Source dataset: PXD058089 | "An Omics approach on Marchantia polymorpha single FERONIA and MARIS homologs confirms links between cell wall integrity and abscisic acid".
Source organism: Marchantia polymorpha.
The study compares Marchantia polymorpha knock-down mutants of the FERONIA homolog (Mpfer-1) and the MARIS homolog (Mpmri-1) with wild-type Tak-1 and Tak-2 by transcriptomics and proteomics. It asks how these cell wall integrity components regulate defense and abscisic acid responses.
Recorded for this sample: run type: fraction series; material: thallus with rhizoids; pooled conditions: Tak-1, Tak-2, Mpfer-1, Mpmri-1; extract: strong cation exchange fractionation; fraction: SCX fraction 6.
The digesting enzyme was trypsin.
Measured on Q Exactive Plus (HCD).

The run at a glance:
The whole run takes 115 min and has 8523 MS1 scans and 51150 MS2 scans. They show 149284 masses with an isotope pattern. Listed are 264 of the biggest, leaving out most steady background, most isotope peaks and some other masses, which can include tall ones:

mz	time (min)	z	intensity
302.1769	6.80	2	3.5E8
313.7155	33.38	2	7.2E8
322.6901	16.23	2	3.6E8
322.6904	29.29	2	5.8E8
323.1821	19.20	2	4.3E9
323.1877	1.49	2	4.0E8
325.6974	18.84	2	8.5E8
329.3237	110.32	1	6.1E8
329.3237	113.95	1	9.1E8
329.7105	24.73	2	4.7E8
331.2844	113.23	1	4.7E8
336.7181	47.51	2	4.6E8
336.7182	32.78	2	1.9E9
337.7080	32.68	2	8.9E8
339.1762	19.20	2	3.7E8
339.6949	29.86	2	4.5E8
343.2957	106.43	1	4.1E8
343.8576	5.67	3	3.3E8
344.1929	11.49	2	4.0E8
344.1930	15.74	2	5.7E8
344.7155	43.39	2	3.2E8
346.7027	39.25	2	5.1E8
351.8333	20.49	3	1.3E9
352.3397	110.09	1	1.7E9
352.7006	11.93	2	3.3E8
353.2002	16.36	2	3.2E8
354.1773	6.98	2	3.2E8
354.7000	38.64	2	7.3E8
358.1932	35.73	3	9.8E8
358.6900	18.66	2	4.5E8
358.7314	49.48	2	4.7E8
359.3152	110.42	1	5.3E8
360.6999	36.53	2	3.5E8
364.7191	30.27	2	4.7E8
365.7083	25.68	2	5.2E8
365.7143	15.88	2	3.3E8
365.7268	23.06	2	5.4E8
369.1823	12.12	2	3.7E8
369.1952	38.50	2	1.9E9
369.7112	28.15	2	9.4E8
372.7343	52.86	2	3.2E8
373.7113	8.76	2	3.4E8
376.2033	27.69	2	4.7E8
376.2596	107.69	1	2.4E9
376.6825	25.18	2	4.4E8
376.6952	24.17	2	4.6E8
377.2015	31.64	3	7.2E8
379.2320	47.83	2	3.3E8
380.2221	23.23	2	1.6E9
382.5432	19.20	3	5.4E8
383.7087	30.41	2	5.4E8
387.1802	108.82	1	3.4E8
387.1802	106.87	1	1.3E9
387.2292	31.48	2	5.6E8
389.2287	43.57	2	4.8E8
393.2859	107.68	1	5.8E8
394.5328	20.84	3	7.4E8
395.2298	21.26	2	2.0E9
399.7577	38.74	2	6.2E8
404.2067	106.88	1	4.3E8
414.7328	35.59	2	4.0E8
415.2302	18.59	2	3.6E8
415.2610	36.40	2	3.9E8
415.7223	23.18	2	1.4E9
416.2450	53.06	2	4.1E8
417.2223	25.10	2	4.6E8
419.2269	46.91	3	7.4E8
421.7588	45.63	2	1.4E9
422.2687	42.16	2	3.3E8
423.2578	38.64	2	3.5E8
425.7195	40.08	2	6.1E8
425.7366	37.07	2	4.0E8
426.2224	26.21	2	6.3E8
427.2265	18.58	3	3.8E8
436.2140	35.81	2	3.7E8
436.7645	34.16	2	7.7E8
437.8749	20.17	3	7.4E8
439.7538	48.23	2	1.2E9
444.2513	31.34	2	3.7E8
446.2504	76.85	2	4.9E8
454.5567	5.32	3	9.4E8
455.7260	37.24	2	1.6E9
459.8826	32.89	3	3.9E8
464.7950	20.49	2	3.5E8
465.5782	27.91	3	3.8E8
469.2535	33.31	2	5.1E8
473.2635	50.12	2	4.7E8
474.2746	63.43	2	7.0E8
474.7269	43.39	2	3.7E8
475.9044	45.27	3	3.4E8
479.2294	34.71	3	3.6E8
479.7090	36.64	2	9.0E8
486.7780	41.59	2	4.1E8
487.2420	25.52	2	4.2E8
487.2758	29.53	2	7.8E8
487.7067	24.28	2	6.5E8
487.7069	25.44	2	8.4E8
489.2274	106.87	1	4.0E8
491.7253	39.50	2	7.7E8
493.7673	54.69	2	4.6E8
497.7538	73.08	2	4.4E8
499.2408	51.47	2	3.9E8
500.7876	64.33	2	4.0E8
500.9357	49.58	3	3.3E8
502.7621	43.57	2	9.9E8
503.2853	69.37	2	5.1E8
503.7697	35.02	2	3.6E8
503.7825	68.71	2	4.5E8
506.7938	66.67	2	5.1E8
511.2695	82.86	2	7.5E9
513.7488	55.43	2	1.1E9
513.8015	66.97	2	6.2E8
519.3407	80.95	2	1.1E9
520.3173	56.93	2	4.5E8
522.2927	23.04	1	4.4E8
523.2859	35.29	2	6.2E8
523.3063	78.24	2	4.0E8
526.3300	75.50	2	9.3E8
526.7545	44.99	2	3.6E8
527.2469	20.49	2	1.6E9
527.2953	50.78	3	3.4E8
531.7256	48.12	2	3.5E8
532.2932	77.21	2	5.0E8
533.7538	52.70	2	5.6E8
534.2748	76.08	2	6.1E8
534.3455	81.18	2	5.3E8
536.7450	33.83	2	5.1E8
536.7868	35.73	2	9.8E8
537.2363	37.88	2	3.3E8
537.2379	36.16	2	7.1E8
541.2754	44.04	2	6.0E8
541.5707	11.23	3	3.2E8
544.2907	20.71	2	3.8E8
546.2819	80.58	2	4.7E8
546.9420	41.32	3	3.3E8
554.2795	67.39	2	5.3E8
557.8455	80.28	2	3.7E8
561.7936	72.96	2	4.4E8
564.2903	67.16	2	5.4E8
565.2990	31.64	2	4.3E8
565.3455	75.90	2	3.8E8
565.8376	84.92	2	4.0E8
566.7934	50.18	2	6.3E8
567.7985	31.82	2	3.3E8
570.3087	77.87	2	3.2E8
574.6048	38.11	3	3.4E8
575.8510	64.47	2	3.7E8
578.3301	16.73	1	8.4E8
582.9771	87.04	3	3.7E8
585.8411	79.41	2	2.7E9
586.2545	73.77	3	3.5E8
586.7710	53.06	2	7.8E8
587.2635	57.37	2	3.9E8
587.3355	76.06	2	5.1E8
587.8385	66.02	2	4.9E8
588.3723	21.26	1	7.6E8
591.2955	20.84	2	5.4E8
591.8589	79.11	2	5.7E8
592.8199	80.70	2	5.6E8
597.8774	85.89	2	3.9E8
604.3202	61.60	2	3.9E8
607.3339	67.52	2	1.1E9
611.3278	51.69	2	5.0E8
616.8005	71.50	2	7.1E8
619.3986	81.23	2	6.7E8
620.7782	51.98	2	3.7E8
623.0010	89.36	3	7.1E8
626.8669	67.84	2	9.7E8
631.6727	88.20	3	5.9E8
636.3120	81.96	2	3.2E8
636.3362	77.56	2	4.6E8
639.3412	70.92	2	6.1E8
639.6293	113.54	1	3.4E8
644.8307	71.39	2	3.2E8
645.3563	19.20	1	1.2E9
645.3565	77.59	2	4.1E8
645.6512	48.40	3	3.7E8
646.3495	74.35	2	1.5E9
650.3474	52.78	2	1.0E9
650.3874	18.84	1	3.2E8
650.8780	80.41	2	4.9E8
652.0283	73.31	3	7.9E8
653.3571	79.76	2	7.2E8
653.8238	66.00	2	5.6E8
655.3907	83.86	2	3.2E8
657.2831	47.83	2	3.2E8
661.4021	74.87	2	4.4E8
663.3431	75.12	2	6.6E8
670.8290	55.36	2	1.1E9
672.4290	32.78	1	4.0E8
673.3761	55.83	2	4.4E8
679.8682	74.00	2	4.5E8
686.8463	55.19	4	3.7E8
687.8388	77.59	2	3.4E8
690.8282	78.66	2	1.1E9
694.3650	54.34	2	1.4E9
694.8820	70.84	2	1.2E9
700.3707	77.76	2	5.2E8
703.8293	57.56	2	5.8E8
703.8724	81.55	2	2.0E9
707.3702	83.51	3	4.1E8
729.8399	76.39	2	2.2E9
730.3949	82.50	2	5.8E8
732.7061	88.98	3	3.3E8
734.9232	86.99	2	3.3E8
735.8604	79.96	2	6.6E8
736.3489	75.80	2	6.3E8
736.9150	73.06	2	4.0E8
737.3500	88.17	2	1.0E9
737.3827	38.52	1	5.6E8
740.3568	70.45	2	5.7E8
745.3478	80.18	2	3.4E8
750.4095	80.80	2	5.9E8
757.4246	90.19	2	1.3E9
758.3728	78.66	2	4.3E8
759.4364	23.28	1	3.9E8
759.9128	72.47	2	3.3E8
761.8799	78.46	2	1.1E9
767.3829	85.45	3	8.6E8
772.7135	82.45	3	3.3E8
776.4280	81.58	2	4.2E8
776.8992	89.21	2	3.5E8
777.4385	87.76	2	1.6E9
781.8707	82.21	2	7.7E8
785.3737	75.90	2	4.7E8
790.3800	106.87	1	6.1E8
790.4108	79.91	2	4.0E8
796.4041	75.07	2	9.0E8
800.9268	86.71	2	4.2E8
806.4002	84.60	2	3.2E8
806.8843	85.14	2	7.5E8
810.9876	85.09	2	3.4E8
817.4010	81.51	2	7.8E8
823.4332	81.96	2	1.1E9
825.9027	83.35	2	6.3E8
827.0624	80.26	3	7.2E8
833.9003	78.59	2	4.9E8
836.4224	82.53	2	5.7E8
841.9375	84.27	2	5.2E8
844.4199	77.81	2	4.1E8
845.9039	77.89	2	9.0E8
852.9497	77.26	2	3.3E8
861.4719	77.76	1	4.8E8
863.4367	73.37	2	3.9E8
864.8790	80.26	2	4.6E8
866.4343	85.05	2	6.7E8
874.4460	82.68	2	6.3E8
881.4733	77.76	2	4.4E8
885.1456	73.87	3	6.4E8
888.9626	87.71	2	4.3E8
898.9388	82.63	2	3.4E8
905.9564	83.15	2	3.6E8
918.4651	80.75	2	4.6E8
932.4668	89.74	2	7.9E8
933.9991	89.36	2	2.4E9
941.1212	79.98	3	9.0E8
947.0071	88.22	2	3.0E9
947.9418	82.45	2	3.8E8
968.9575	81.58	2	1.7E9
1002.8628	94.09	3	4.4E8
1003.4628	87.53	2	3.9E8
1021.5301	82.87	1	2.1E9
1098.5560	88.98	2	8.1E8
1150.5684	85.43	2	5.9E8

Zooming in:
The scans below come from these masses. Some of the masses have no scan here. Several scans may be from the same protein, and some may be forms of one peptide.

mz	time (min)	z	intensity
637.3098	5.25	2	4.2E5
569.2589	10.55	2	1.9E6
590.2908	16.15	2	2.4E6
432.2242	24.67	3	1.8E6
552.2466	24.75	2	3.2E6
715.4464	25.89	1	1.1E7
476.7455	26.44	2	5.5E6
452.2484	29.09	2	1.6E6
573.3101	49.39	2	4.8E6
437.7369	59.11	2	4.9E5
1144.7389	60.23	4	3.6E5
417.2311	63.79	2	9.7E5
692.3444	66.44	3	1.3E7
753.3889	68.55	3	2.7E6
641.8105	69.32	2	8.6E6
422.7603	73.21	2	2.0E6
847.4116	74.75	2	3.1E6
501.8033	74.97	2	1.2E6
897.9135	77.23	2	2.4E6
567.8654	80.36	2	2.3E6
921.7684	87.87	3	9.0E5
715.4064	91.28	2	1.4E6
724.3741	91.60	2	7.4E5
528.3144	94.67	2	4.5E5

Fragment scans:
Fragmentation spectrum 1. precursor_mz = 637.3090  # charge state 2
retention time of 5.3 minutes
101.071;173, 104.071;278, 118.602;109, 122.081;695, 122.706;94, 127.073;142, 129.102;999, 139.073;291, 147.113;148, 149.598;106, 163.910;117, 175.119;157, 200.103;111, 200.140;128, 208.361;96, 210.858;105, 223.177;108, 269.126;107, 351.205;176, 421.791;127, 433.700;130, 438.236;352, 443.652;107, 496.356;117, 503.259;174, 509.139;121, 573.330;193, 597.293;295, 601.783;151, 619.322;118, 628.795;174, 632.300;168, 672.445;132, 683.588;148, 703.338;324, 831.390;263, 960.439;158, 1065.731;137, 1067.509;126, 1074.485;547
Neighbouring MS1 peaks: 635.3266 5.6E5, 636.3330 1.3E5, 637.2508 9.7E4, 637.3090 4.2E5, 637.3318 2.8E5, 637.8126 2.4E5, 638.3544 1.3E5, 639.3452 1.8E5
Fragment annotation:
175.12: y1 +R
503.26: y5
632.30: y6 +E
703.34: y7 +A
831.39: y8 +Q
960.44: y9 +E
1074.49: y10 +N
200.14: b2 +AK
628.80: parent-NH3^2
101.07: imm. Q
Likeliest peptide: AKNEQAESPSGR, 99%
From: Hypoxanthine phosphoribosyltransferase (AXG93_4542s1240, A0A176W1X1)

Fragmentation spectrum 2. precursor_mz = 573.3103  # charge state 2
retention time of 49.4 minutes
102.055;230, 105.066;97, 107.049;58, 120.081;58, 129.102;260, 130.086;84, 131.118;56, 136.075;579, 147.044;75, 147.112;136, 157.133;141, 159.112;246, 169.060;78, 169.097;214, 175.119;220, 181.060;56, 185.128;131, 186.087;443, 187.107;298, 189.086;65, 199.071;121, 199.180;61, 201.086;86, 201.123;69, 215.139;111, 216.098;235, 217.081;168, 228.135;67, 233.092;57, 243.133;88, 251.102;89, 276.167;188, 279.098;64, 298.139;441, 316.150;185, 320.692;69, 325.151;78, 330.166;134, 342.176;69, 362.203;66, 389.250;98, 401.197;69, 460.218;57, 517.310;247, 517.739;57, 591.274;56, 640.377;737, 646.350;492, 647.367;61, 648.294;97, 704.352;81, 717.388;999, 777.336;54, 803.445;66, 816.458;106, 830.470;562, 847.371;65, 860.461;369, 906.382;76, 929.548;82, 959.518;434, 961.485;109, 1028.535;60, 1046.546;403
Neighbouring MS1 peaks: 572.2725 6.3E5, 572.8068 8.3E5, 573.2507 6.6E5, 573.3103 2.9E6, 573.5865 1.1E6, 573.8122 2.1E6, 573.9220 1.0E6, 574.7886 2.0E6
Fragment annotation:
175.12: y1 +R
276.17: y2 +T
389.25: y3 +I
517.31: y4 +Q
646.35: y5 +E
717.39: y6 +A
830.47: y7 +L
959.52: y8 +E
1046.55: y9 +S
187.11: b2 +VS
316.15: b3 +E
1028.54: y9-H2O
169.10: b2-H2O
298.14: b3-H2O
159.11: a2
157.13: internal LA-CO
185.13: internal LA
189.09: internal SE-CO
199.07: internal SE-H2O
201.09: internal AE
215.14: internal IT
217.08: internal SE
243.13: internal EL
330.17: internal SEL
102.06: imm. E
Likeliest peptide: VSELAEQITR, 99%
From: Hypoxanthine phosphoribosyltransferase (AXG93_4542s1240, A0A176W1X1)

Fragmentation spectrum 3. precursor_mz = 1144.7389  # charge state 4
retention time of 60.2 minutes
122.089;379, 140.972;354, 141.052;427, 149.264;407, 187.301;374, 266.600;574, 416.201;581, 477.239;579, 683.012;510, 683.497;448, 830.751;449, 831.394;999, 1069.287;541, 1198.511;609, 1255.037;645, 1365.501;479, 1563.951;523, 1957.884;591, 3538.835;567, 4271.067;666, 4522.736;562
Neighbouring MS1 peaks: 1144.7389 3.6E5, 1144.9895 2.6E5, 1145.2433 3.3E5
Fragment annotation:
477.24: y4
831.39: y7 +PEQ
416.20: y7^2
1198.51: b22^2
1255.04: b23^2 +I
Likeliest peptide: VEGEDSNNLSQHQQAHGYETNGILVSQDC[+57.0215]C[+57.0215]EDEPEQTSNR at M+1, 60%
From: SET domain-containing protein (AXG93_4368s1690, A0A176VY23), if the peptide is right

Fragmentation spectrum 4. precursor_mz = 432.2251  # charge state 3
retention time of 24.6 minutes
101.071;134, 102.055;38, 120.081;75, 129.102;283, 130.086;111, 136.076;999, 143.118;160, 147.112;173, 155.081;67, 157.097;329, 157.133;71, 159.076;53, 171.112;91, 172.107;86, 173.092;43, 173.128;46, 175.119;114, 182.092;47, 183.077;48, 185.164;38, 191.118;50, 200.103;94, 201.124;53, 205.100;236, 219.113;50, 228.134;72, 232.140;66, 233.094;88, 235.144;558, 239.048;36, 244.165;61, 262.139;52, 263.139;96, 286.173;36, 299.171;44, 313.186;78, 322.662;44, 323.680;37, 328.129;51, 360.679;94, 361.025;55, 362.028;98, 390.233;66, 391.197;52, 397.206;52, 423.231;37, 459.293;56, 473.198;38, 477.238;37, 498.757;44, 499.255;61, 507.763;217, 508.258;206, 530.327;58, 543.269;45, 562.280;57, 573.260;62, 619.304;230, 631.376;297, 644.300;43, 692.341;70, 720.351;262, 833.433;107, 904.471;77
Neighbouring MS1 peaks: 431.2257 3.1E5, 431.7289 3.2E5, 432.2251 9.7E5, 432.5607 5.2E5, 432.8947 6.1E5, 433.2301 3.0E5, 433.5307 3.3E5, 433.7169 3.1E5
Fragment annotation:
147.11: y1 +K
262.14: y2 +D
390.23: y3 +K
562.28: y5 +GD
619.30: y6 +G
720.35: y7 +T
360.68: y7^2
833.43: y8 +L
904.47: y9 +A
263.14: b2 +YV
391.20: b3 +Q
129.10: y1-H2O
130.09: y1-NH3
507.76: y10-H2O^2
508.26: b10-H2O^2
235.14: a2
159.08: internal TG
172.11: internal QA-CO
200.10: internal QA
228.13: internal VQ
286.17: internal ALT
299.17: internal VQA
313.19: internal QAL
101.07: imm. Q
136.08: imm. Y
Likeliest peptide: YVQALTGGDKDK, 99%
From: Peptidase S9 prolyl oligopeptidase catalytic domain-containing protein (Mp_1g25790, A0AAF6AUA0)

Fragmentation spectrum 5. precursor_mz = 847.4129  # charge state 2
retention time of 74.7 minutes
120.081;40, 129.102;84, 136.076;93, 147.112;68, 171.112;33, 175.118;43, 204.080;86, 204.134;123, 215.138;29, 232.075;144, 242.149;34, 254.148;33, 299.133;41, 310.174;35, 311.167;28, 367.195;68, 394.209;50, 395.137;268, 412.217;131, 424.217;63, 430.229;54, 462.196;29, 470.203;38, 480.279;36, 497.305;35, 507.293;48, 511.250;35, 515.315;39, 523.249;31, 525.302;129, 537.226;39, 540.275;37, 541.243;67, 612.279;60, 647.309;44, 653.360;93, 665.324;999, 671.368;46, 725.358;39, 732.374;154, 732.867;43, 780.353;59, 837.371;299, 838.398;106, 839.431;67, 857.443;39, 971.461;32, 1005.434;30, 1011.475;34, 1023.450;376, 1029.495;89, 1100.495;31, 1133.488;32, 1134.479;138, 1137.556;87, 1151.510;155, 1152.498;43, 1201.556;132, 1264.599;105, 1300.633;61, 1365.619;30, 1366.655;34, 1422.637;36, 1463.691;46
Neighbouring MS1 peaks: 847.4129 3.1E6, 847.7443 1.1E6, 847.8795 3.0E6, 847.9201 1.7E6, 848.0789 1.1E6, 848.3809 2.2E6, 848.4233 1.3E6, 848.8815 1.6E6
Fragment annotation:
147.11: y1 +K
204.13: y2 +G
367.20: y3 +Y
424.22: y4 +G
511.25: y5 +S
665.32: y7 +PG
780.35: y8 +D
837.37: y9 +G
1023.45: y10 +W
1151.51: y11 +Q
1264.60: y12 +L
1365.62: y13 +T
1422.64: y14 +G
171.11: b2 +LG
430.23: b5 +TGT
671.37: b7 +LQ
857.44: b8 +W
1029.50: b10 +GD
129.10: y1-H2O
647.31: y7-H2O
1005.43: y10-H2O
1133.49: y11-H2O
1134.48: y11-NH3
254.15: b3-H2O
311.17: b4-H2O
412.22: b5-H2O
525.30: b6-H2O
653.36: b7-H2O
839.43: b8-H2O
1011.48: b10-H2O
838.40: parent-H2O^2
215.14: internal TL
242.15: internal LQ
299.13: internal PGSG
462.20: internal PGSGY
136.08: imm. Y
Likeliest peptide: LGTGTLQWGDPGSGYGK, 99%
From: NADP-dependent oxidoreductase domain-containing protein (AXG93_3661s1300, A0A176VMD5)

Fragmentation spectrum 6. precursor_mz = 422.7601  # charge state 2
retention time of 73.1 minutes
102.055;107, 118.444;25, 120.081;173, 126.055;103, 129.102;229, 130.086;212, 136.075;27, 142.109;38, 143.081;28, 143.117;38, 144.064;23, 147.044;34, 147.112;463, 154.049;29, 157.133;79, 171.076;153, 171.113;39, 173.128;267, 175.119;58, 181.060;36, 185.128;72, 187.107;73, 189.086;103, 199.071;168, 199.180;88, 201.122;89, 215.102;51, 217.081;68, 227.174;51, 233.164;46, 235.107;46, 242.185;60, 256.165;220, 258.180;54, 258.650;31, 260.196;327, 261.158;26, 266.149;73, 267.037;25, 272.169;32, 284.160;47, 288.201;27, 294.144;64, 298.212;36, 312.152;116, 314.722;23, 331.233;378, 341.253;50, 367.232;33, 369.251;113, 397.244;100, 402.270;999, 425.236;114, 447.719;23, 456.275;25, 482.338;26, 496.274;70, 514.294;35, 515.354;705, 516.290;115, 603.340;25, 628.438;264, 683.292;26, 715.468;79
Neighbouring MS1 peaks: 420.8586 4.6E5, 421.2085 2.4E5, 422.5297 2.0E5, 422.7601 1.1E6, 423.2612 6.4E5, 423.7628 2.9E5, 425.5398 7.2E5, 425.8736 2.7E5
Fragment annotation:
147.11: y1 +K
260.20: y2 +L
331.23: y3 +A
402.27: y4 +A
515.35: y5 +L
258.18: y5^2
628.44: y6 +L
314.72: y6^2
715.47: y7 +S
217.08: b2 +ES
129.10: y1-H2O
130.09: y1-NH3
242.19: y2-H2O
199.07: b2-H2O
312.15: b3-H2O
425.24: b4-H2O
496.27: b5-H2O
102.06: a1
189.09: a2
143.08: internal AA
157.13: internal LA-CO
173.13: internal SL-CO
185.13: internal LA
199.18: internal LL-CO
201.12: internal SL
227.17: internal LL
256.17: internal LAA
298.21: internal LLA
369.25: internal LLAA
Likeliest peptide: ESLLAALK, 99%
From: NADP-dependent oxidoreductase domain-containing protein (AXG93_3661s1300, A0A176VMD5)

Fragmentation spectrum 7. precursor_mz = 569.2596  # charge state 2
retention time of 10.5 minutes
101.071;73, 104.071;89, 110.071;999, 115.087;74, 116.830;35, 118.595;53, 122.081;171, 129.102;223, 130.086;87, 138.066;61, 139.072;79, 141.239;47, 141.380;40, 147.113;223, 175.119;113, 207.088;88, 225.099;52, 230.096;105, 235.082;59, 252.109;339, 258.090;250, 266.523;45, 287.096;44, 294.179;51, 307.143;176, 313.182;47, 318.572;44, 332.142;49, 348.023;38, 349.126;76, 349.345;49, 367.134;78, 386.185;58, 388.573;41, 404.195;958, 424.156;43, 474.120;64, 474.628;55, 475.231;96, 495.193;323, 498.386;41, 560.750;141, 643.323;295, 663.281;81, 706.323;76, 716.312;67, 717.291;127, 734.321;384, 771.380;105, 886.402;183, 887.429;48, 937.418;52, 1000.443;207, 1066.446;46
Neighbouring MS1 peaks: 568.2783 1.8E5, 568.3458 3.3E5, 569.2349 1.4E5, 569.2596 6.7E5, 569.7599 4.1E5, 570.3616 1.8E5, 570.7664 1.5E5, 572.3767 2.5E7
Fragment annotation:
147.11: y1 +K
307.14: y2 +C[+57.0215]
404.20: y3 +P
475.23: y4 +A
643.32: y6 +PA
771.38: y8 +GA
886.40: y9 +D
1000.44: y10 +N
252.11: b2 +HN
367.13: b3 +D
424.16: b4 +G
495.19: b5 +A
663.28: b7 +PA
332.14: b7^2
734.32: b8 +A
129.10: y1-H2O
130.09: y1-NH3
386.19: y3-H2O
235.08: b2-NH3
349.13: b3-H2O
716.31: b8-H2O
717.29: b8-NH3
706.32: a8
560.75: parent-NH3^2
230.10: internal PC[+57.0215]-CO
258.09: internal PC[+57.0215]
287.10: internal NDG
110.07: imm. H
Likeliest peptide: HNDGAPAAPC[+57.0215]K, 99%
From: Cytochrome c-552/DMSO reductase-like haem-binding domain-containing protein (AXG93_3833s1230, A0A176VJZ4)

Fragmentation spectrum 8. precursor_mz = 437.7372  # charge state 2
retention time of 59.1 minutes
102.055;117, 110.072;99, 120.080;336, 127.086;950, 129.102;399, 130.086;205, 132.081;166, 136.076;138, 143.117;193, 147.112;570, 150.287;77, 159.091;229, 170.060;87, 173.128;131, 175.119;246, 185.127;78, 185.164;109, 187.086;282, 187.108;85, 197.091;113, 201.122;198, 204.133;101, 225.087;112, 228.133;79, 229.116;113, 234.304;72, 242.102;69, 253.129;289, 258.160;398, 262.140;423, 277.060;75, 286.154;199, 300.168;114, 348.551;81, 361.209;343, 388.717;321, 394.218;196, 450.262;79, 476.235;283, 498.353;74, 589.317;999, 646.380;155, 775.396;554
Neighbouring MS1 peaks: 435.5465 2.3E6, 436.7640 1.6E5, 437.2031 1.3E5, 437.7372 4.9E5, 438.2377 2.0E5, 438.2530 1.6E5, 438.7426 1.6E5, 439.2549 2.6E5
Fragment annotation:
147.11: y1 +K
262.14: y2 +D
361.21: y3 +V
476.24: y4 +D
589.32: y5 +L
775.40: y6 +W
286.15: b2 +VW
129.10: y1-H2O
130.09: y1-NH3
258.16: a2
201.12: internal LD-CO
229.12: internal LD
300.17: internal WL
159.09: imm. W
Likeliest peptide: VWLDVDK, 99%
From: Uncharacterized protein (AXG93_2819s1000, A0A176W1G8)

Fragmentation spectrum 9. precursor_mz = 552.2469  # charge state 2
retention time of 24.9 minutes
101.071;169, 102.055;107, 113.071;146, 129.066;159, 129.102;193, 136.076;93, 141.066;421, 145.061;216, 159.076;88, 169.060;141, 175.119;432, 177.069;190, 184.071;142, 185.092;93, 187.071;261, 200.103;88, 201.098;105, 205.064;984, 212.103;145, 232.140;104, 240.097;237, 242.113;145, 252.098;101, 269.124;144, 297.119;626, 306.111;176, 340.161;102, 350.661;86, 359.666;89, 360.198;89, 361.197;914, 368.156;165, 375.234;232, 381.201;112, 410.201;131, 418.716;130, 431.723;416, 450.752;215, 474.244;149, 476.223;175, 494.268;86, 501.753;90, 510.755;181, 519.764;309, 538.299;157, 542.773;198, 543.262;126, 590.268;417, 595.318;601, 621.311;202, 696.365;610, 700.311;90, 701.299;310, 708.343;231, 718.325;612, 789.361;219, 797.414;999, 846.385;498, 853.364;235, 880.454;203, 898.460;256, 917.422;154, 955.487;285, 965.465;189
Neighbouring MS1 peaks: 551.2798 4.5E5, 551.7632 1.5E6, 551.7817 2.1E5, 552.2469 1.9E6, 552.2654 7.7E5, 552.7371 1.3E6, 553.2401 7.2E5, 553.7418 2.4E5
Fragment annotation:
175.12: y1 +R
361.20: y2 +W
476.22: y3 +D
590.27: y4 +N
718.33: y5 +Q
359.67: y5^2
789.36: y6 +A
846.39: y7 +G
917.42: y8 +A
187.07: b2 +EG
700.31: y5-H2O
701.30: y5-NH3
350.66: y5-H2O^2
169.06: b2-H2O
240.10: b3-H2O
297.12: b4-H2O
368.16: b5-H2O
102.06: a1
159.08: a2
200.10: internal AGA
101.07: imm. Q
Likeliest peptide: EGAGAQNDWR, 99%
From: Cytochrome c-552/DMSO reductase-like haem-binding domain-containing protein (AXG93_3833s1230, A0A176VJZ4)
Likely co-fragmented peptide: M[+15.9949]GTTTGYTVR (2+, m/z 551.76): b2 205.06, b3 306.11, y3 375.23, y4 538.30, y5 595.32, y6 696.37, y7 797.41, y8 898.46, y9 955.49

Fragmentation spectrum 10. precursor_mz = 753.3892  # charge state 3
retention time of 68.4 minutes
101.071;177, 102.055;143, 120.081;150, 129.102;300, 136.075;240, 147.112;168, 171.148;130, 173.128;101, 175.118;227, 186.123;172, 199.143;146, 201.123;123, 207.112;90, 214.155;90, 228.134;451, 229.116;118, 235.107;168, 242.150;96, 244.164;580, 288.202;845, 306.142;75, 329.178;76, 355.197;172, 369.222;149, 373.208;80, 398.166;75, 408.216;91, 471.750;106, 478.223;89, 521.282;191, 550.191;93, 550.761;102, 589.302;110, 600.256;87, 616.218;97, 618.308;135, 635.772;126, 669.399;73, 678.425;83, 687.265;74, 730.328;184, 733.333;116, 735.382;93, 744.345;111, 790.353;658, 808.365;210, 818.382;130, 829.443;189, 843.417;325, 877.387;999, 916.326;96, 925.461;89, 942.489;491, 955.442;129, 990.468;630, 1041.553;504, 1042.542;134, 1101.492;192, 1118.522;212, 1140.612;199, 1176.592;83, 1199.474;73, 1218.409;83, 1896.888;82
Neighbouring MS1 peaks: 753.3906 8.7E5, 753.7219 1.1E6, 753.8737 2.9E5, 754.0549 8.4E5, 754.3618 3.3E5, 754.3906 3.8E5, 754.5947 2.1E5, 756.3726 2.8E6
Fragment annotation:
147.11: y1 +K
244.16: y2 +P
373.21: y3 +E
618.31: y6 +SSA
733.33: y7 +D
790.35: y8 +G
877.39: y9 +S
990.47: y10 +L
1118.52: y11 +Q
186.12: b2 +GK
730.33: b7
843.42: b8 +I
942.49: b9 +V
471.75: b9^2
1041.55: b10 +V
521.28: b10^2
1140.61: b11 +V
129.10: y1-H2O
355.20: y3-H2O
1101.49: y11-NH3
550.76: y11-H2O^2
925.46: b9-NH3
171.15: internal VV-CO
173.13: internal LS-CO
199.14: internal VV
201.12: internal LS
214.16: internal QL-CO
228.13: internal VQ
242.15: internal QL
329.18: internal KEA
101.07: imm. Q
102.06: imm. E
Likeliest peptide: GKEATNEIVVVQLSGDSSAEPK, 99%
From: Peptidase S9 prolyl oligopeptidase catalytic domain-containing protein (Mp_1g25790, A0AAF6AUA0)

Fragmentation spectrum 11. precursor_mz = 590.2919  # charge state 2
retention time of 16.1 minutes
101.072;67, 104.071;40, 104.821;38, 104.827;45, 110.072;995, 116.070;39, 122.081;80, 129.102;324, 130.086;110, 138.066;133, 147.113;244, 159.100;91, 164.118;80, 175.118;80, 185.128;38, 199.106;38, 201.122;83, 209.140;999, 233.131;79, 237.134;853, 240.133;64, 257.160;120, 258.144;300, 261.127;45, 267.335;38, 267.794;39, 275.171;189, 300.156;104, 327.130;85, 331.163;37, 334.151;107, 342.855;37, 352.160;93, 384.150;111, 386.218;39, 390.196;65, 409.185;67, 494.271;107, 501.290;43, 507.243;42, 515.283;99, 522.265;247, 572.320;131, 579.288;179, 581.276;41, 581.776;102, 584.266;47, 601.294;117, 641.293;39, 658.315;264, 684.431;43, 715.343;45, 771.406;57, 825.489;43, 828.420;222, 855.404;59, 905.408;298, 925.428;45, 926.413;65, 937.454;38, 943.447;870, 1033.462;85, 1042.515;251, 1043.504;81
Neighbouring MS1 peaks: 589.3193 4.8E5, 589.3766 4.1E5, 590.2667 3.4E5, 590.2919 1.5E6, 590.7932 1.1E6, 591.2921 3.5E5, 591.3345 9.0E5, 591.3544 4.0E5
Fragment annotation:
147.11: y1 +K
275.17: y2 +Q
390.20: y3 +D
601.29: y5 +PN
658.32: y6 +G
771.41: y7 +L
828.42: y8 +G
943.45: y9 +D
1042.52: y10 +V
237.13: b2 +HV
352.16: b3 +D
409.19: b4 +G
522.27: b5 +L
579.29: b6 +G
905.41: b9 +PND
1033.46: b10 +Q
129.10: y1-H2O
130.09: y1-NH3
257.16: y2-H2O
258.14: y2-NH3
584.27: y5-NH3
641.29: y6-NH3
925.43: y9-H2O
926.41: y9-NH3
334.15: b3-H2O
209.14: a2
494.27: a5
581.78: parent-NH3^2
327.13: internal PND
384.15: internal GPND
101.07: imm. Q
110.07: imm. H
Likeliest peptide: HVDGLGPNDQK, 99%
From: Cytochrome c-552/DMSO reductase-like haem-binding domain-containing protein (AXG93_3833s1230, A0A176VJZ4)

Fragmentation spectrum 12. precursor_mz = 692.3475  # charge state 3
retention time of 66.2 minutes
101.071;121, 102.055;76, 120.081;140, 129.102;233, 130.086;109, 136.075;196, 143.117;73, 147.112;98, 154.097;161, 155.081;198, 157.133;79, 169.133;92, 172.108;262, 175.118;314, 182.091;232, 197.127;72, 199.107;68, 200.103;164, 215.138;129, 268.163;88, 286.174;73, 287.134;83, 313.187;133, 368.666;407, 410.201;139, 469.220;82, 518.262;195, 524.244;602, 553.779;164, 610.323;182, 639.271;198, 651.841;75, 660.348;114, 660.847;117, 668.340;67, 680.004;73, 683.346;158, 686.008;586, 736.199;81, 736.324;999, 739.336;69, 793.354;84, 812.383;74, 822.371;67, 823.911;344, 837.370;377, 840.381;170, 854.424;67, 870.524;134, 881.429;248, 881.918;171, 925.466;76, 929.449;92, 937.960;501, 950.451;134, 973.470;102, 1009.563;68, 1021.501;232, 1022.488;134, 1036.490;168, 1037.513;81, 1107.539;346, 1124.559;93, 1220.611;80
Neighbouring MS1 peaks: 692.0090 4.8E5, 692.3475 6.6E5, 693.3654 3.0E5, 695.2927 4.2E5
Fragment annotation:
175.12: y1 +R
524.24: y4 +YGE
639.27: y5 +D
736.32: y6 +P
368.67: y6^2
837.37: y7 +T
950.45: y8 +L
1021.50: y9 +A
823.91: y15^2
881.43: y16^2 +D
937.96: y17^2 +L
973.47: y18^2 +A
200.10: b2 +QA
313.19: b3 +L
1124.56: b11
287.13: y2-NH3
929.45: y17-NH3^2
182.09: b2-H2O
410.20: b4-H2O
739.34: b7-NH3
840.38: b8-NH3
469.22: b9-NH3^2
1036.49: b10-NH3
518.26: b10-H2O^2
1107.54: b11-NH3
553.78: b11-H2O^2
1220.61: b12-NH3
610.32: b12-H2O^2
660.85: b13-H2O^2
101.07: a1
172.11: a2
686.01: parent-H2O^3
1037.51: parent^2
169.13: internal PV-CO
197.13: internal PV
199.11: internal TP
215.14: internal LT
268.16: internal PVA
286.17: internal ALT
102.06: imm. E
136.08: imm. Y
Likeliest peptide: QALDGDRTPVALTPDYGER at M+1, 99%
From: Peptidase S9 prolyl oligopeptidase catalytic domain-containing protein (Mp_1g25790, A0AAF6AUA0)

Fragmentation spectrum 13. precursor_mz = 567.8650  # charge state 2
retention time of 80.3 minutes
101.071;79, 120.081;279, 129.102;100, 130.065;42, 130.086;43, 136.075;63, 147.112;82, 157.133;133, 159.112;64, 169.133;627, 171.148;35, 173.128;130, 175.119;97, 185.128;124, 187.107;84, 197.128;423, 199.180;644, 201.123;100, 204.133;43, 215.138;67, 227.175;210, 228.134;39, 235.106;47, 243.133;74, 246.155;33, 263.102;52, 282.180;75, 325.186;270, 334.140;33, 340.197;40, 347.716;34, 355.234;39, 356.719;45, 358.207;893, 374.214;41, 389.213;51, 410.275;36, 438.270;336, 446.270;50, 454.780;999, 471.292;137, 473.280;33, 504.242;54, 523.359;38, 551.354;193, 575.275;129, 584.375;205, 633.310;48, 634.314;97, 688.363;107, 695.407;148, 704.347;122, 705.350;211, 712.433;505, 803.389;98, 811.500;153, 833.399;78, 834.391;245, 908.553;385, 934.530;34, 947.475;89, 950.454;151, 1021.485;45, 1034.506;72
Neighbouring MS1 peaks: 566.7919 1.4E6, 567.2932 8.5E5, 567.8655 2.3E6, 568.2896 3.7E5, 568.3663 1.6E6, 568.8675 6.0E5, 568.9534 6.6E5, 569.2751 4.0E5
Fragment annotation:
147.11: y1 +K
204.13: y2 +G
358.21: y4 +PG
471.29: y5 +I
584.38: y6 +L
712.43: y7 +Q
356.72: y7^2
811.50: y8 +V
908.55: y9 +P
454.78: y9^2
227.18: b2 +II
551.35: b5 +PVQ
129.10: y1-H2O
130.09: y1-NH3
187.11: y2-NH3
340.20: y4-H2O
695.41: y7-NH3
446.27: y9-NH3^2
199.18: a2
523.36: a5
169.13: internal PV-CO
197.13: internal PV
228.13: internal VQ
325.19: internal PVQ
355.23: internal QLI
438.27: internal IPVQ
101.07: imm. Q
Likeliest peptide: IIPVQLIPGGK, 99%
From: Hypoxanthine phosphoribosyltransferase (AXG93_4542s1240, A0A176W1X1)
Likely co-fragmented peptide: VSLEAC[+57.0215]VQAR (2+, m/z 566.79): y1 175.12, y2 246.16, y3 374.21, y4 473.28, y5 633.31, y6 704.35

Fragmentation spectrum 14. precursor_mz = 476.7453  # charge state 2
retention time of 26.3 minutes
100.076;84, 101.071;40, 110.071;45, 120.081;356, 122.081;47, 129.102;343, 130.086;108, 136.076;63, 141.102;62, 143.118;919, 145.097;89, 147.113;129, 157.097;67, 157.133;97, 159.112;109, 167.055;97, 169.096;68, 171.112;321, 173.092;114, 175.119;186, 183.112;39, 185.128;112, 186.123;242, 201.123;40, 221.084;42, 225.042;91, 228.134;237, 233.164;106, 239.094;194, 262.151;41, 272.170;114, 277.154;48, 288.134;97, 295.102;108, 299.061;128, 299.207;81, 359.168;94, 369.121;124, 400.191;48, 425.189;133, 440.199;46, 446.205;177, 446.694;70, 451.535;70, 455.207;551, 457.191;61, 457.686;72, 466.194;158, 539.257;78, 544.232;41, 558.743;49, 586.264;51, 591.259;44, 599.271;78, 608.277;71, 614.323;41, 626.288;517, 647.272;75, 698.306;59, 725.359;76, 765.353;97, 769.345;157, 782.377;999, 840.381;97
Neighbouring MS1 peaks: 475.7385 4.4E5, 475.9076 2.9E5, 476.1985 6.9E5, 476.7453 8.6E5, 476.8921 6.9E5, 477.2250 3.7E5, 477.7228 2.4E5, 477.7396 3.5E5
Fragment annotation:
175.12: y1 +R
262.15: y2 +S
539.26: y4 +NY
626.29: y5 +S
725.36: y6 +V
782.38: y7 +G
171.11: b2 +AV
228.13: b3 +G
608.28: y5-H2O
765.35: y7-NH3
143.12: a2
136.08: imm. Y
Likeliest peptide: AVGVSNYSR, 99%
From: NADP-dependent oxidoreductase domain-containing protein (AXG93_3661s1300, A0A176VMD5)

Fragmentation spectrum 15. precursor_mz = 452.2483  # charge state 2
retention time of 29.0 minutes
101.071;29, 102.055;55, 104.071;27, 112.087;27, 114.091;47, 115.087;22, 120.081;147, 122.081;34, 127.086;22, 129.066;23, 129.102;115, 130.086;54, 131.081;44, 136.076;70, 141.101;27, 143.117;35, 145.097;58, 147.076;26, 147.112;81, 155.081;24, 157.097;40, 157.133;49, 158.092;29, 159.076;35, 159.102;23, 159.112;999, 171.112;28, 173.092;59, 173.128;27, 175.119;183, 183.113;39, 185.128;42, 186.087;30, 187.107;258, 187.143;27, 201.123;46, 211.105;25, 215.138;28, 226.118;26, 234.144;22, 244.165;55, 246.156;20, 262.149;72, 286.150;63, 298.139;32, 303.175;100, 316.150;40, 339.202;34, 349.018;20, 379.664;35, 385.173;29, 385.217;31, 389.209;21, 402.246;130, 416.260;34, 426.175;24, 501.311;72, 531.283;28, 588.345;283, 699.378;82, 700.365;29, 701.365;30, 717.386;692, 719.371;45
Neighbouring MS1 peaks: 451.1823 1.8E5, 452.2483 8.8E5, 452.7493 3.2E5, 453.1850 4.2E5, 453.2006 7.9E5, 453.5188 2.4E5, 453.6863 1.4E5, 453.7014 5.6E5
Fragment annotation:
175.12: y1 +R
303.18: y2 +Q
402.25: y3 +V
501.31: y4 +V
588.35: y5 +S
717.39: y6 +E
187.11: b2 +SV
316.15: b3 +E
158.09: y1-NH3
286.15: y2-NH3
385.22: y3-NH3
699.38: y6-H2O
700.37: y6-NH3
298.14: b3-H2O
385.17: b4-H2O
159.11: a2
101.07: imm. Q
102.06: imm. E
112.09: imm. R-NH3
Likeliest peptide: SVESVVQR, 99%
From: Phosphoadenosine phosphosulphate reductase domain-containing protein (AXG93_685s1120, A0A176WG19)

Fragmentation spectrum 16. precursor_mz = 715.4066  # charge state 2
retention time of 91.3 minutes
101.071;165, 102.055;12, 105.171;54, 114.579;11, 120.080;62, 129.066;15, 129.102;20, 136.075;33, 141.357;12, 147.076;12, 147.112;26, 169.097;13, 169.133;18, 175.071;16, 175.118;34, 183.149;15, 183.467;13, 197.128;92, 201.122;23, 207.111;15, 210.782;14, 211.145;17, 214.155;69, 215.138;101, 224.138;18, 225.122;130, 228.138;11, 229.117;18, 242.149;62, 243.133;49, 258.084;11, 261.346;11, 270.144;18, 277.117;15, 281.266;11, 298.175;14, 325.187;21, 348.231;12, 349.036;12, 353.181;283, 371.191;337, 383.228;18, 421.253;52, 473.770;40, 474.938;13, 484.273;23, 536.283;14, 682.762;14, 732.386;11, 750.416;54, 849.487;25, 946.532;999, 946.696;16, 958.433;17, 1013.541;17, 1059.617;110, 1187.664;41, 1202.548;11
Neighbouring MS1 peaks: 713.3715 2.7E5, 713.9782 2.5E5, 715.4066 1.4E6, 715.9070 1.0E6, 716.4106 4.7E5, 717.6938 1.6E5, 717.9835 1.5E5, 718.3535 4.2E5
Fragment annotation:
175.12: y1 +R
421.25: y3 +FV
536.28: y4 +D
750.42: y6 +TL
849.49: y7 +V
946.53: y8 +P
473.77: y8^2
1059.62: y9 +I
1187.66: y10 +Q
243.13: b2 +EI
371.19: b3 +Q
484.27: b4 +I
225.12: b2-H2O
353.18: b3-H2O
102.06: a1
215.14: a2
169.13: internal PV-CO
183.15: internal IP-CO
197.13: internal PV
201.12: internal VT
211.15: internal IP
214.16: internal IQ-CO
229.12: internal LD
242.15: internal IQ
298.18: internal PVT
101.07: imm. Q
120.08: imm. F
Likeliest peptide: EIQIPVTLDFVR, 99%
From: Hypoxanthine phosphoribosyltransferase (AXG93_4542s1240, A0A176W1X1)

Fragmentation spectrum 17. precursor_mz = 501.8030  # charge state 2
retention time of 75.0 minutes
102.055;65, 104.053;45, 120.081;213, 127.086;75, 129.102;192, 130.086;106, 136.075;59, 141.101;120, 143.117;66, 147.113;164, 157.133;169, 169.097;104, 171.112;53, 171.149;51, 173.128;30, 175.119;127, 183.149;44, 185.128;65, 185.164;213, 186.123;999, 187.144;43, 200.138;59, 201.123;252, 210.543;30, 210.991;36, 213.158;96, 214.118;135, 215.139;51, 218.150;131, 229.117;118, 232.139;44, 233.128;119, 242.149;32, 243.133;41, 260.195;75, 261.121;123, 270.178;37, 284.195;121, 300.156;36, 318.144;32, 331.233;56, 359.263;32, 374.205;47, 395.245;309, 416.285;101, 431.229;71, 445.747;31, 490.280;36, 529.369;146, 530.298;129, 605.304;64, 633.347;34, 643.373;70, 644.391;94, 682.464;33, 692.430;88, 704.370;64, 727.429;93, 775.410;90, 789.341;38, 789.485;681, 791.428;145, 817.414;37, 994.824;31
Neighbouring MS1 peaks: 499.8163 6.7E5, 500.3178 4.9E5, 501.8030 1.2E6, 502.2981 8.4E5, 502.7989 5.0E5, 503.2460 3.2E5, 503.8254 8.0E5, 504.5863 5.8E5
Fragment annotation:
147.11: y1 +K
260.20: y2 +L
359.26: y3 +V
416.29: y4 +G
529.37: y5 +I
692.43: y6 +Y
789.49: y7 +P
395.25: y7^2
214.12: b2 +NV
129.10: y1-H2O
130.09: y1-NH3
186.12: a2
143.12: internal IG-CO
171.11: internal IG
185.16: internal VL-CO
213.16: internal VL
233.13: internal PY-CO
261.12: internal PY
270.18: internal IGV
374.21: internal PYI
431.23: internal PYIG
530.30: internal PYIGV
136.08: imm. Y
Likeliest peptide: NVPYIGVLK, 99%
From: Hypoxanthine phosphoribosyltransferase (AXG93_4542s1240, A0A176W1X1)
Likely co-fragmented peptide: DLAVDAMIR (2+, m/z 502.27): y1 175.12, b2 229.12, b3 300.16, y4 490.28, y5 605.30, y6 704.37, y7 775.41

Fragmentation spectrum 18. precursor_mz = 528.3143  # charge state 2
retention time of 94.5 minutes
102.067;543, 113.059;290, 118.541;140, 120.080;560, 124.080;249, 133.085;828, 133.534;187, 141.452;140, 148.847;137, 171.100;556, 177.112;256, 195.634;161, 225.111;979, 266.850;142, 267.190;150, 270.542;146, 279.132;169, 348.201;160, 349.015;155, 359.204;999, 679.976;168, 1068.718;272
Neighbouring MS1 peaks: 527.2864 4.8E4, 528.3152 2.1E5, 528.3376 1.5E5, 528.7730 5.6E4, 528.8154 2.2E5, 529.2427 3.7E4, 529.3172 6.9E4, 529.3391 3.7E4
Fragment annotation:
359.20: y3 +PSR
Likeliest peptide: TKSGPLIPSR, 30%
From: Uncharacterized protein (AXG93_4324s1480, A0A176VZY8), if the peptide is right

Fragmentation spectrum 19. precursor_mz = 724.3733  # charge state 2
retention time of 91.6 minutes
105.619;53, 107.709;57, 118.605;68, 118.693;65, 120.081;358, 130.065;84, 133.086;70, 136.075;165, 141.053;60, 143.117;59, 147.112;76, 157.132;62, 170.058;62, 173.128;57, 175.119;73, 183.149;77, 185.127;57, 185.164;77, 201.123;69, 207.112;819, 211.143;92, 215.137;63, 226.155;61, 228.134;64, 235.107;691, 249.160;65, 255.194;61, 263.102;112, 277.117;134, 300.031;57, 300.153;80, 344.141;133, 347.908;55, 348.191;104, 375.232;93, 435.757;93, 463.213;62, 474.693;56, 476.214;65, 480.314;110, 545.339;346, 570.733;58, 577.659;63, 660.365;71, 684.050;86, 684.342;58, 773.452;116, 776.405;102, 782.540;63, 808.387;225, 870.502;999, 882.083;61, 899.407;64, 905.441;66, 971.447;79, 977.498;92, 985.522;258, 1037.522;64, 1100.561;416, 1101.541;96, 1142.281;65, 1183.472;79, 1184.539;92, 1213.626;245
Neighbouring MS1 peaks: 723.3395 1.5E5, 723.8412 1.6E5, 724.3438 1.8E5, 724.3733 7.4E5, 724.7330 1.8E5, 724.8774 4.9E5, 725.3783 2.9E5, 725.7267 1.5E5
Fragment annotation:
175.12: y1 +R
375.23: y3 +SI
545.34: y5 +GL
660.37: y6 +D
773.45: y7 +L
870.50: y8 +P
435.76: y8^2
985.52: y9 +D
1100.56: y10 +D
1213.63: y11 +L
235.11: b2 +SF
348.19: b3 +L
463.21: b4 +D
207.11: a2
173.13: internal LS-CO
183.15: internal PL-CO
201.12: internal LS
211.14: internal PL
344.14: internal LDD
120.08: imm. F
Likeliest peptide: SFLDDPLDGLSIR, 99%
From: SET domain-containing protein (AXG93_4368s1690, A0A176VY23)

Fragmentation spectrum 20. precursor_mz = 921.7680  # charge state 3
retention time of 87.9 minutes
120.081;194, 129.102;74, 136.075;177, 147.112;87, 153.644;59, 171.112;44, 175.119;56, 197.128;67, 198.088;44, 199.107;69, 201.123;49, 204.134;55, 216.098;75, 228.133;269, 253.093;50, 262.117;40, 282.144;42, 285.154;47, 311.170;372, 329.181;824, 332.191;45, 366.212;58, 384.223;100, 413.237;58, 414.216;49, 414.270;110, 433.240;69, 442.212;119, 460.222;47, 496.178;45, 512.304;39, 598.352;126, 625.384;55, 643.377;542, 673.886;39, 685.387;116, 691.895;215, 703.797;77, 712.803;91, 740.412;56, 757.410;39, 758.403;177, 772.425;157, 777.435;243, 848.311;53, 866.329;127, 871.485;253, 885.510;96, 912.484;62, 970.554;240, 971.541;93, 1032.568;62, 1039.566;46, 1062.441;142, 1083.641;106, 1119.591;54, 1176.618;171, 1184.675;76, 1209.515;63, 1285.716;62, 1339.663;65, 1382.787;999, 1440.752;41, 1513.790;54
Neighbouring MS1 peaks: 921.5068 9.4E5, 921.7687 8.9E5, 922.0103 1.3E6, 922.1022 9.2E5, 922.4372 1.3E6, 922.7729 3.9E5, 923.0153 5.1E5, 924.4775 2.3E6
Fragment annotation:
147.11: y1 +K
204.13: y2 +G
414.27: y4 +PL
598.35: y6 +PS
685.39: y7 +S
772.43: y8 +S
885.51: y9 +L
1032.57: y10 +F
1119.59: y11 +S
1176.62: y12 +G
1339.66: y13 +Y
1440.75: y14 +T
253.09: b2 +DH
496.18: b5 +AGD
866.33: b9
1062.44: b11 +PV
1209.52: b12 +F
712.80: b14^2 +NT
129.10: y1-H2O
848.31: b9-H2O
703.80: b14-H2O^2
282.14: internal PSP
120.08: imm. F
136.08: imm. Y
Likeliest peptide: DHAGDGPDTPVFNTYGSFLSSPSPLGK, 99%
From: SET domain-containing protein (AXG93_4368s1690, A0A176VY23)
Likely co-fragmented peptide: LNTMPTTLVLDPLTGQK (2+, m/z 921.51): b2 228.13, b3 329.18, y3 332.19, y4 433.24, b4 460.22, y6 643.38, y7 758.40, y8 871.49, y9 970.55, y10 1083.64, y13 1382.79

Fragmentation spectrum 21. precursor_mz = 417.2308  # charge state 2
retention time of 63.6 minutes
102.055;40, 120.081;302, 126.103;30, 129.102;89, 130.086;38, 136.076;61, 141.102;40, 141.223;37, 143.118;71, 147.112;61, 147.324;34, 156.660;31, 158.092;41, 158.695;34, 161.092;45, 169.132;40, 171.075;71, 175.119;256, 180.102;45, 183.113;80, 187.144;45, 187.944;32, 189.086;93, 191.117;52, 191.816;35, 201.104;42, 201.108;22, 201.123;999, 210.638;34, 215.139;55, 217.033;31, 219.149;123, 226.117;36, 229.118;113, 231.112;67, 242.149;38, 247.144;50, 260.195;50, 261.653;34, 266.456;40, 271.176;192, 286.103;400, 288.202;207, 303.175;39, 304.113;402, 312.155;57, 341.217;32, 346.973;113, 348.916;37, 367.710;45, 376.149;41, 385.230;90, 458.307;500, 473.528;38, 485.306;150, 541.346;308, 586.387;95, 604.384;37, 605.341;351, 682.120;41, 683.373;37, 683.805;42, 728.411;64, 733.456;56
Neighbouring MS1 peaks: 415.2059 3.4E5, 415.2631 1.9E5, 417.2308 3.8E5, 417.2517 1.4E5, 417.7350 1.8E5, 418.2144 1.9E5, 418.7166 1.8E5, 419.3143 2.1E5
Fragment annotation:
175.12: y1 +R
288.20: y2 +L
458.31: y4 +GL
605.34: y5 +M[+15.9949]
303.18: y5^2
229.12: b2 +DL
376.15: b3 +M[+15.9949]
158.09: y1-NH3
271.18: y2-NH3
541.35: y5-CH4SO
312.16: b3-CH4SO
201.12: a2
385.23: parent-CH4SO^2
Likeliest peptide: DLM[+15.9949]GLLR, 85%
From: Phosphoadenosine phosphosulphate reductase domain-containing protein (AXG93_685s1120, A0A176WG19)

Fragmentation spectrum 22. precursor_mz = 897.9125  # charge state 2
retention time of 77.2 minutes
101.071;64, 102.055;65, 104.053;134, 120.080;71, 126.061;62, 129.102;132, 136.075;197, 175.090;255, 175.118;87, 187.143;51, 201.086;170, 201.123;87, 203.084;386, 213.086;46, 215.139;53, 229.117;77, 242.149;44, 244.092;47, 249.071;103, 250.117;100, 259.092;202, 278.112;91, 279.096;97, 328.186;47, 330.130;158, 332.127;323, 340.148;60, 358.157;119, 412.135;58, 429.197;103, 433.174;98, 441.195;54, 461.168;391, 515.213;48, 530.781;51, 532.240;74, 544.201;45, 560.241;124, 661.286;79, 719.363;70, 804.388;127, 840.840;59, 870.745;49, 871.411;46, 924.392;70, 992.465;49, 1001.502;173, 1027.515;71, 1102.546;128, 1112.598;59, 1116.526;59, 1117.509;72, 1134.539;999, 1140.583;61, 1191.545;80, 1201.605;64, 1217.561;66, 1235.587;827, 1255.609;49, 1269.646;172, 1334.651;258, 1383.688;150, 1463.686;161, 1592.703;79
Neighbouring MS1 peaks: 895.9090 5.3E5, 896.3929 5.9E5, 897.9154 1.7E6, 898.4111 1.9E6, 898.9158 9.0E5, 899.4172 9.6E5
Fragment annotation:
249.07: y2 +DD
412.14: y3 +Y
924.39: y7
1134.54: y9 +PL
1235.59: y10 +T
1334.65: y11 +V
1463.69: y12 +E
203.08: b2 +MA
332.13: b3 +E
461.17: b4 +E
560.24: b5 +V
661.29: b6 +T
871.41: b8 +PL
1027.52: b9 +R
1269.65: b11 +IE
1383.69: b12 +N
1116.53: y9-H2O
1117.51: y9-NH3
1217.56: y10-H2O
175.09: a2
433.17: a4
532.24: a5
201.09: internal AE
201.12: internal VT
229.12: internal EV
244.09: internal EN
250.12: internal NY-CO
259.09: internal EE
278.11: internal NY
279.10: internal YD
330.13: internal AEE
340.15: internal EEV-H2O
358.16: internal EEV
429.20: internal AEEV
102.06: imm. E
104.05: imm. M
136.08: imm. Y
Likeliest peptide: MAEEVTPLRIENYDD, 99%
From: Peptidase S9 prolyl oligopeptidase catalytic domain-containing protein (Mp_1g25790, A0AAF6AUA0)

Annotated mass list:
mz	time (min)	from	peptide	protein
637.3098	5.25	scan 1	AKNEQAESPSGR	Hypoxanthine phosphoribosyltransferase (A0A176W1X1)
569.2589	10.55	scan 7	HNDGAPAAPC[+57.0215]K	Cytochrome c-552/DMSO reductase-like haem-binding domain-containing protein (A0A176VJZ4)
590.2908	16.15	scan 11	HVDGLGPNDQK	Cytochrome c-552/DMSO reductase-like haem-binding domain-containing protein (A0A176VJZ4)
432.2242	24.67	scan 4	YVQALTGGDKDK	Peptidase S9 prolyl oligopeptidase catalytic domain-containing protein (A0AAF6AUA0)
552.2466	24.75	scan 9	EGAGAQNDWR	Cytochrome c-552/DMSO reductase-like haem-binding domain-containing protein (A0A176VJZ4)
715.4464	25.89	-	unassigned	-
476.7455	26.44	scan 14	AVGVSNYSR	NADP-dependent oxidoreductase domain-containing protein (A0A176VMD5)
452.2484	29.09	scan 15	SVESVVQR	Phosphoadenosine phosphosulphate reductase domain-containing protein (A0A176WG19)
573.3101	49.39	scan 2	VSELAEQITR	Hypoxanthine phosphoribosyltransferase (A0A176W1X1)
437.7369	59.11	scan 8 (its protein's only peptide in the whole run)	VWLDVDK	Uncharacterized protein (A0A176W1G8) (rests on one peptide)
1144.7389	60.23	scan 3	VEGEDSNNLSQHQQAHGYETNGILVSQDC[+57.0215]C[+57.0215]EDEPEQTSNR at M+1 (uncertain)	SET domain-containing protein (A0A176VY23), if the peptide is right
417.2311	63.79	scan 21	DLM[+15.9949]GLLR	Phosphoadenosine phosphosulphate reductase domain-containing protein (A0A176WG19)
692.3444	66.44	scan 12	QALDGDRTPVALTPDYGER at M+1	Peptidase S9 prolyl oligopeptidase catalytic domain-containing protein (A0AAF6AUA0)
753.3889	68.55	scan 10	GKEATNEIVVVQLSGDSSAEPK	Peptidase S9 prolyl oligopeptidase catalytic domain-containing protein (A0AAF6AUA0)
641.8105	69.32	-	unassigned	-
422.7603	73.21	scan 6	ESLLAALK	NADP-dependent oxidoreductase domain-containing protein (A0A176VMD5)
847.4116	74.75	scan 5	LGTGTLQWGDPGSGYGK	NADP-dependent oxidoreductase domain-containing protein (A0A176VMD5)
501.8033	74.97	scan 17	NVPYIGVLK	Hypoxanthine phosphoribosyltransferase (A0A176W1X1)
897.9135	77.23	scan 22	MAEEVTPLRIENYDD	Peptidase S9 prolyl oligopeptidase catalytic domain-containing protein (A0AAF6AUA0)
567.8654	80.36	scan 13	IIPVQLIPGGK	Hypoxanthine phosphoribosyltransferase (A0A176W1X1)
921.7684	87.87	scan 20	DHAGDGPDTPVFNTYGSFLSSPSPLGK	SET domain-containing protein (A0A176VY23)
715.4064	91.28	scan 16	EIQIPVTLDFVR	Hypoxanthine phosphoribosyltransferase (A0A176W1X1)
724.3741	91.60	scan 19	SFLDDPLDGLSIR	SET domain-containing protein (A0A176VY23)
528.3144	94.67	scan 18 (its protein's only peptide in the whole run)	TKSGPLIPSR (only a guess)	Uncharacterized protein (A0A176VZY8), if the peptide is right (rests on one peptide)

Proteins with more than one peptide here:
- Scans 1, 2, 13, 16 and 17: 5 peptides of Hypoxanthine phosphoribosyltransferase (AXG93_4542s1240, A0A176W1X1). These scans cover residues 75-86, 116-125, 151-162, 232-242 and 267-275 of its 280 residues.
- Scans 4, 10, 12 and 22: 4 peptides of Peptidase S9 prolyl oligopeptidase catalytic domain-containing protein (Mp_1g25790, A0AAF6AUA0). These scans cover residues 195-213, 240-261, 650-661 and 748-762 of its 762 residues.
- Scans 5, 6 and 14: 3 peptides of NADP-dependent oxidoreductase domain-containing protein (AXG93_3661s1300, A0A176VMD5). These scans cover residues 76-92, 180-187 and 230-238 of its 383 residues.
- Scans 7, 9 and 11: 3 peptides of Cytochrome c-552/DMSO reductase-like haem-binding domain-containing protein (AXG93_3833s1230, A0A176VJZ4). These scans cover residues 26-36 and 206-226 of its 368 residues.
- Scans 15 and 21: 2 peptides of Phosphoadenosine phosphosulphate reductase domain-containing protein (AXG93_685s1120, A0A176WG19). These scans cover residues 472-478 and 937-944 of its 1276 residues.
- Scans 19 and 20: 2 peptides of SET domain-containing protein (AXG93_4368s1690, A0A176VY23). These scans cover residues 261-287 and 301-313 of its 1484 residues. Scan 3 may belong here too.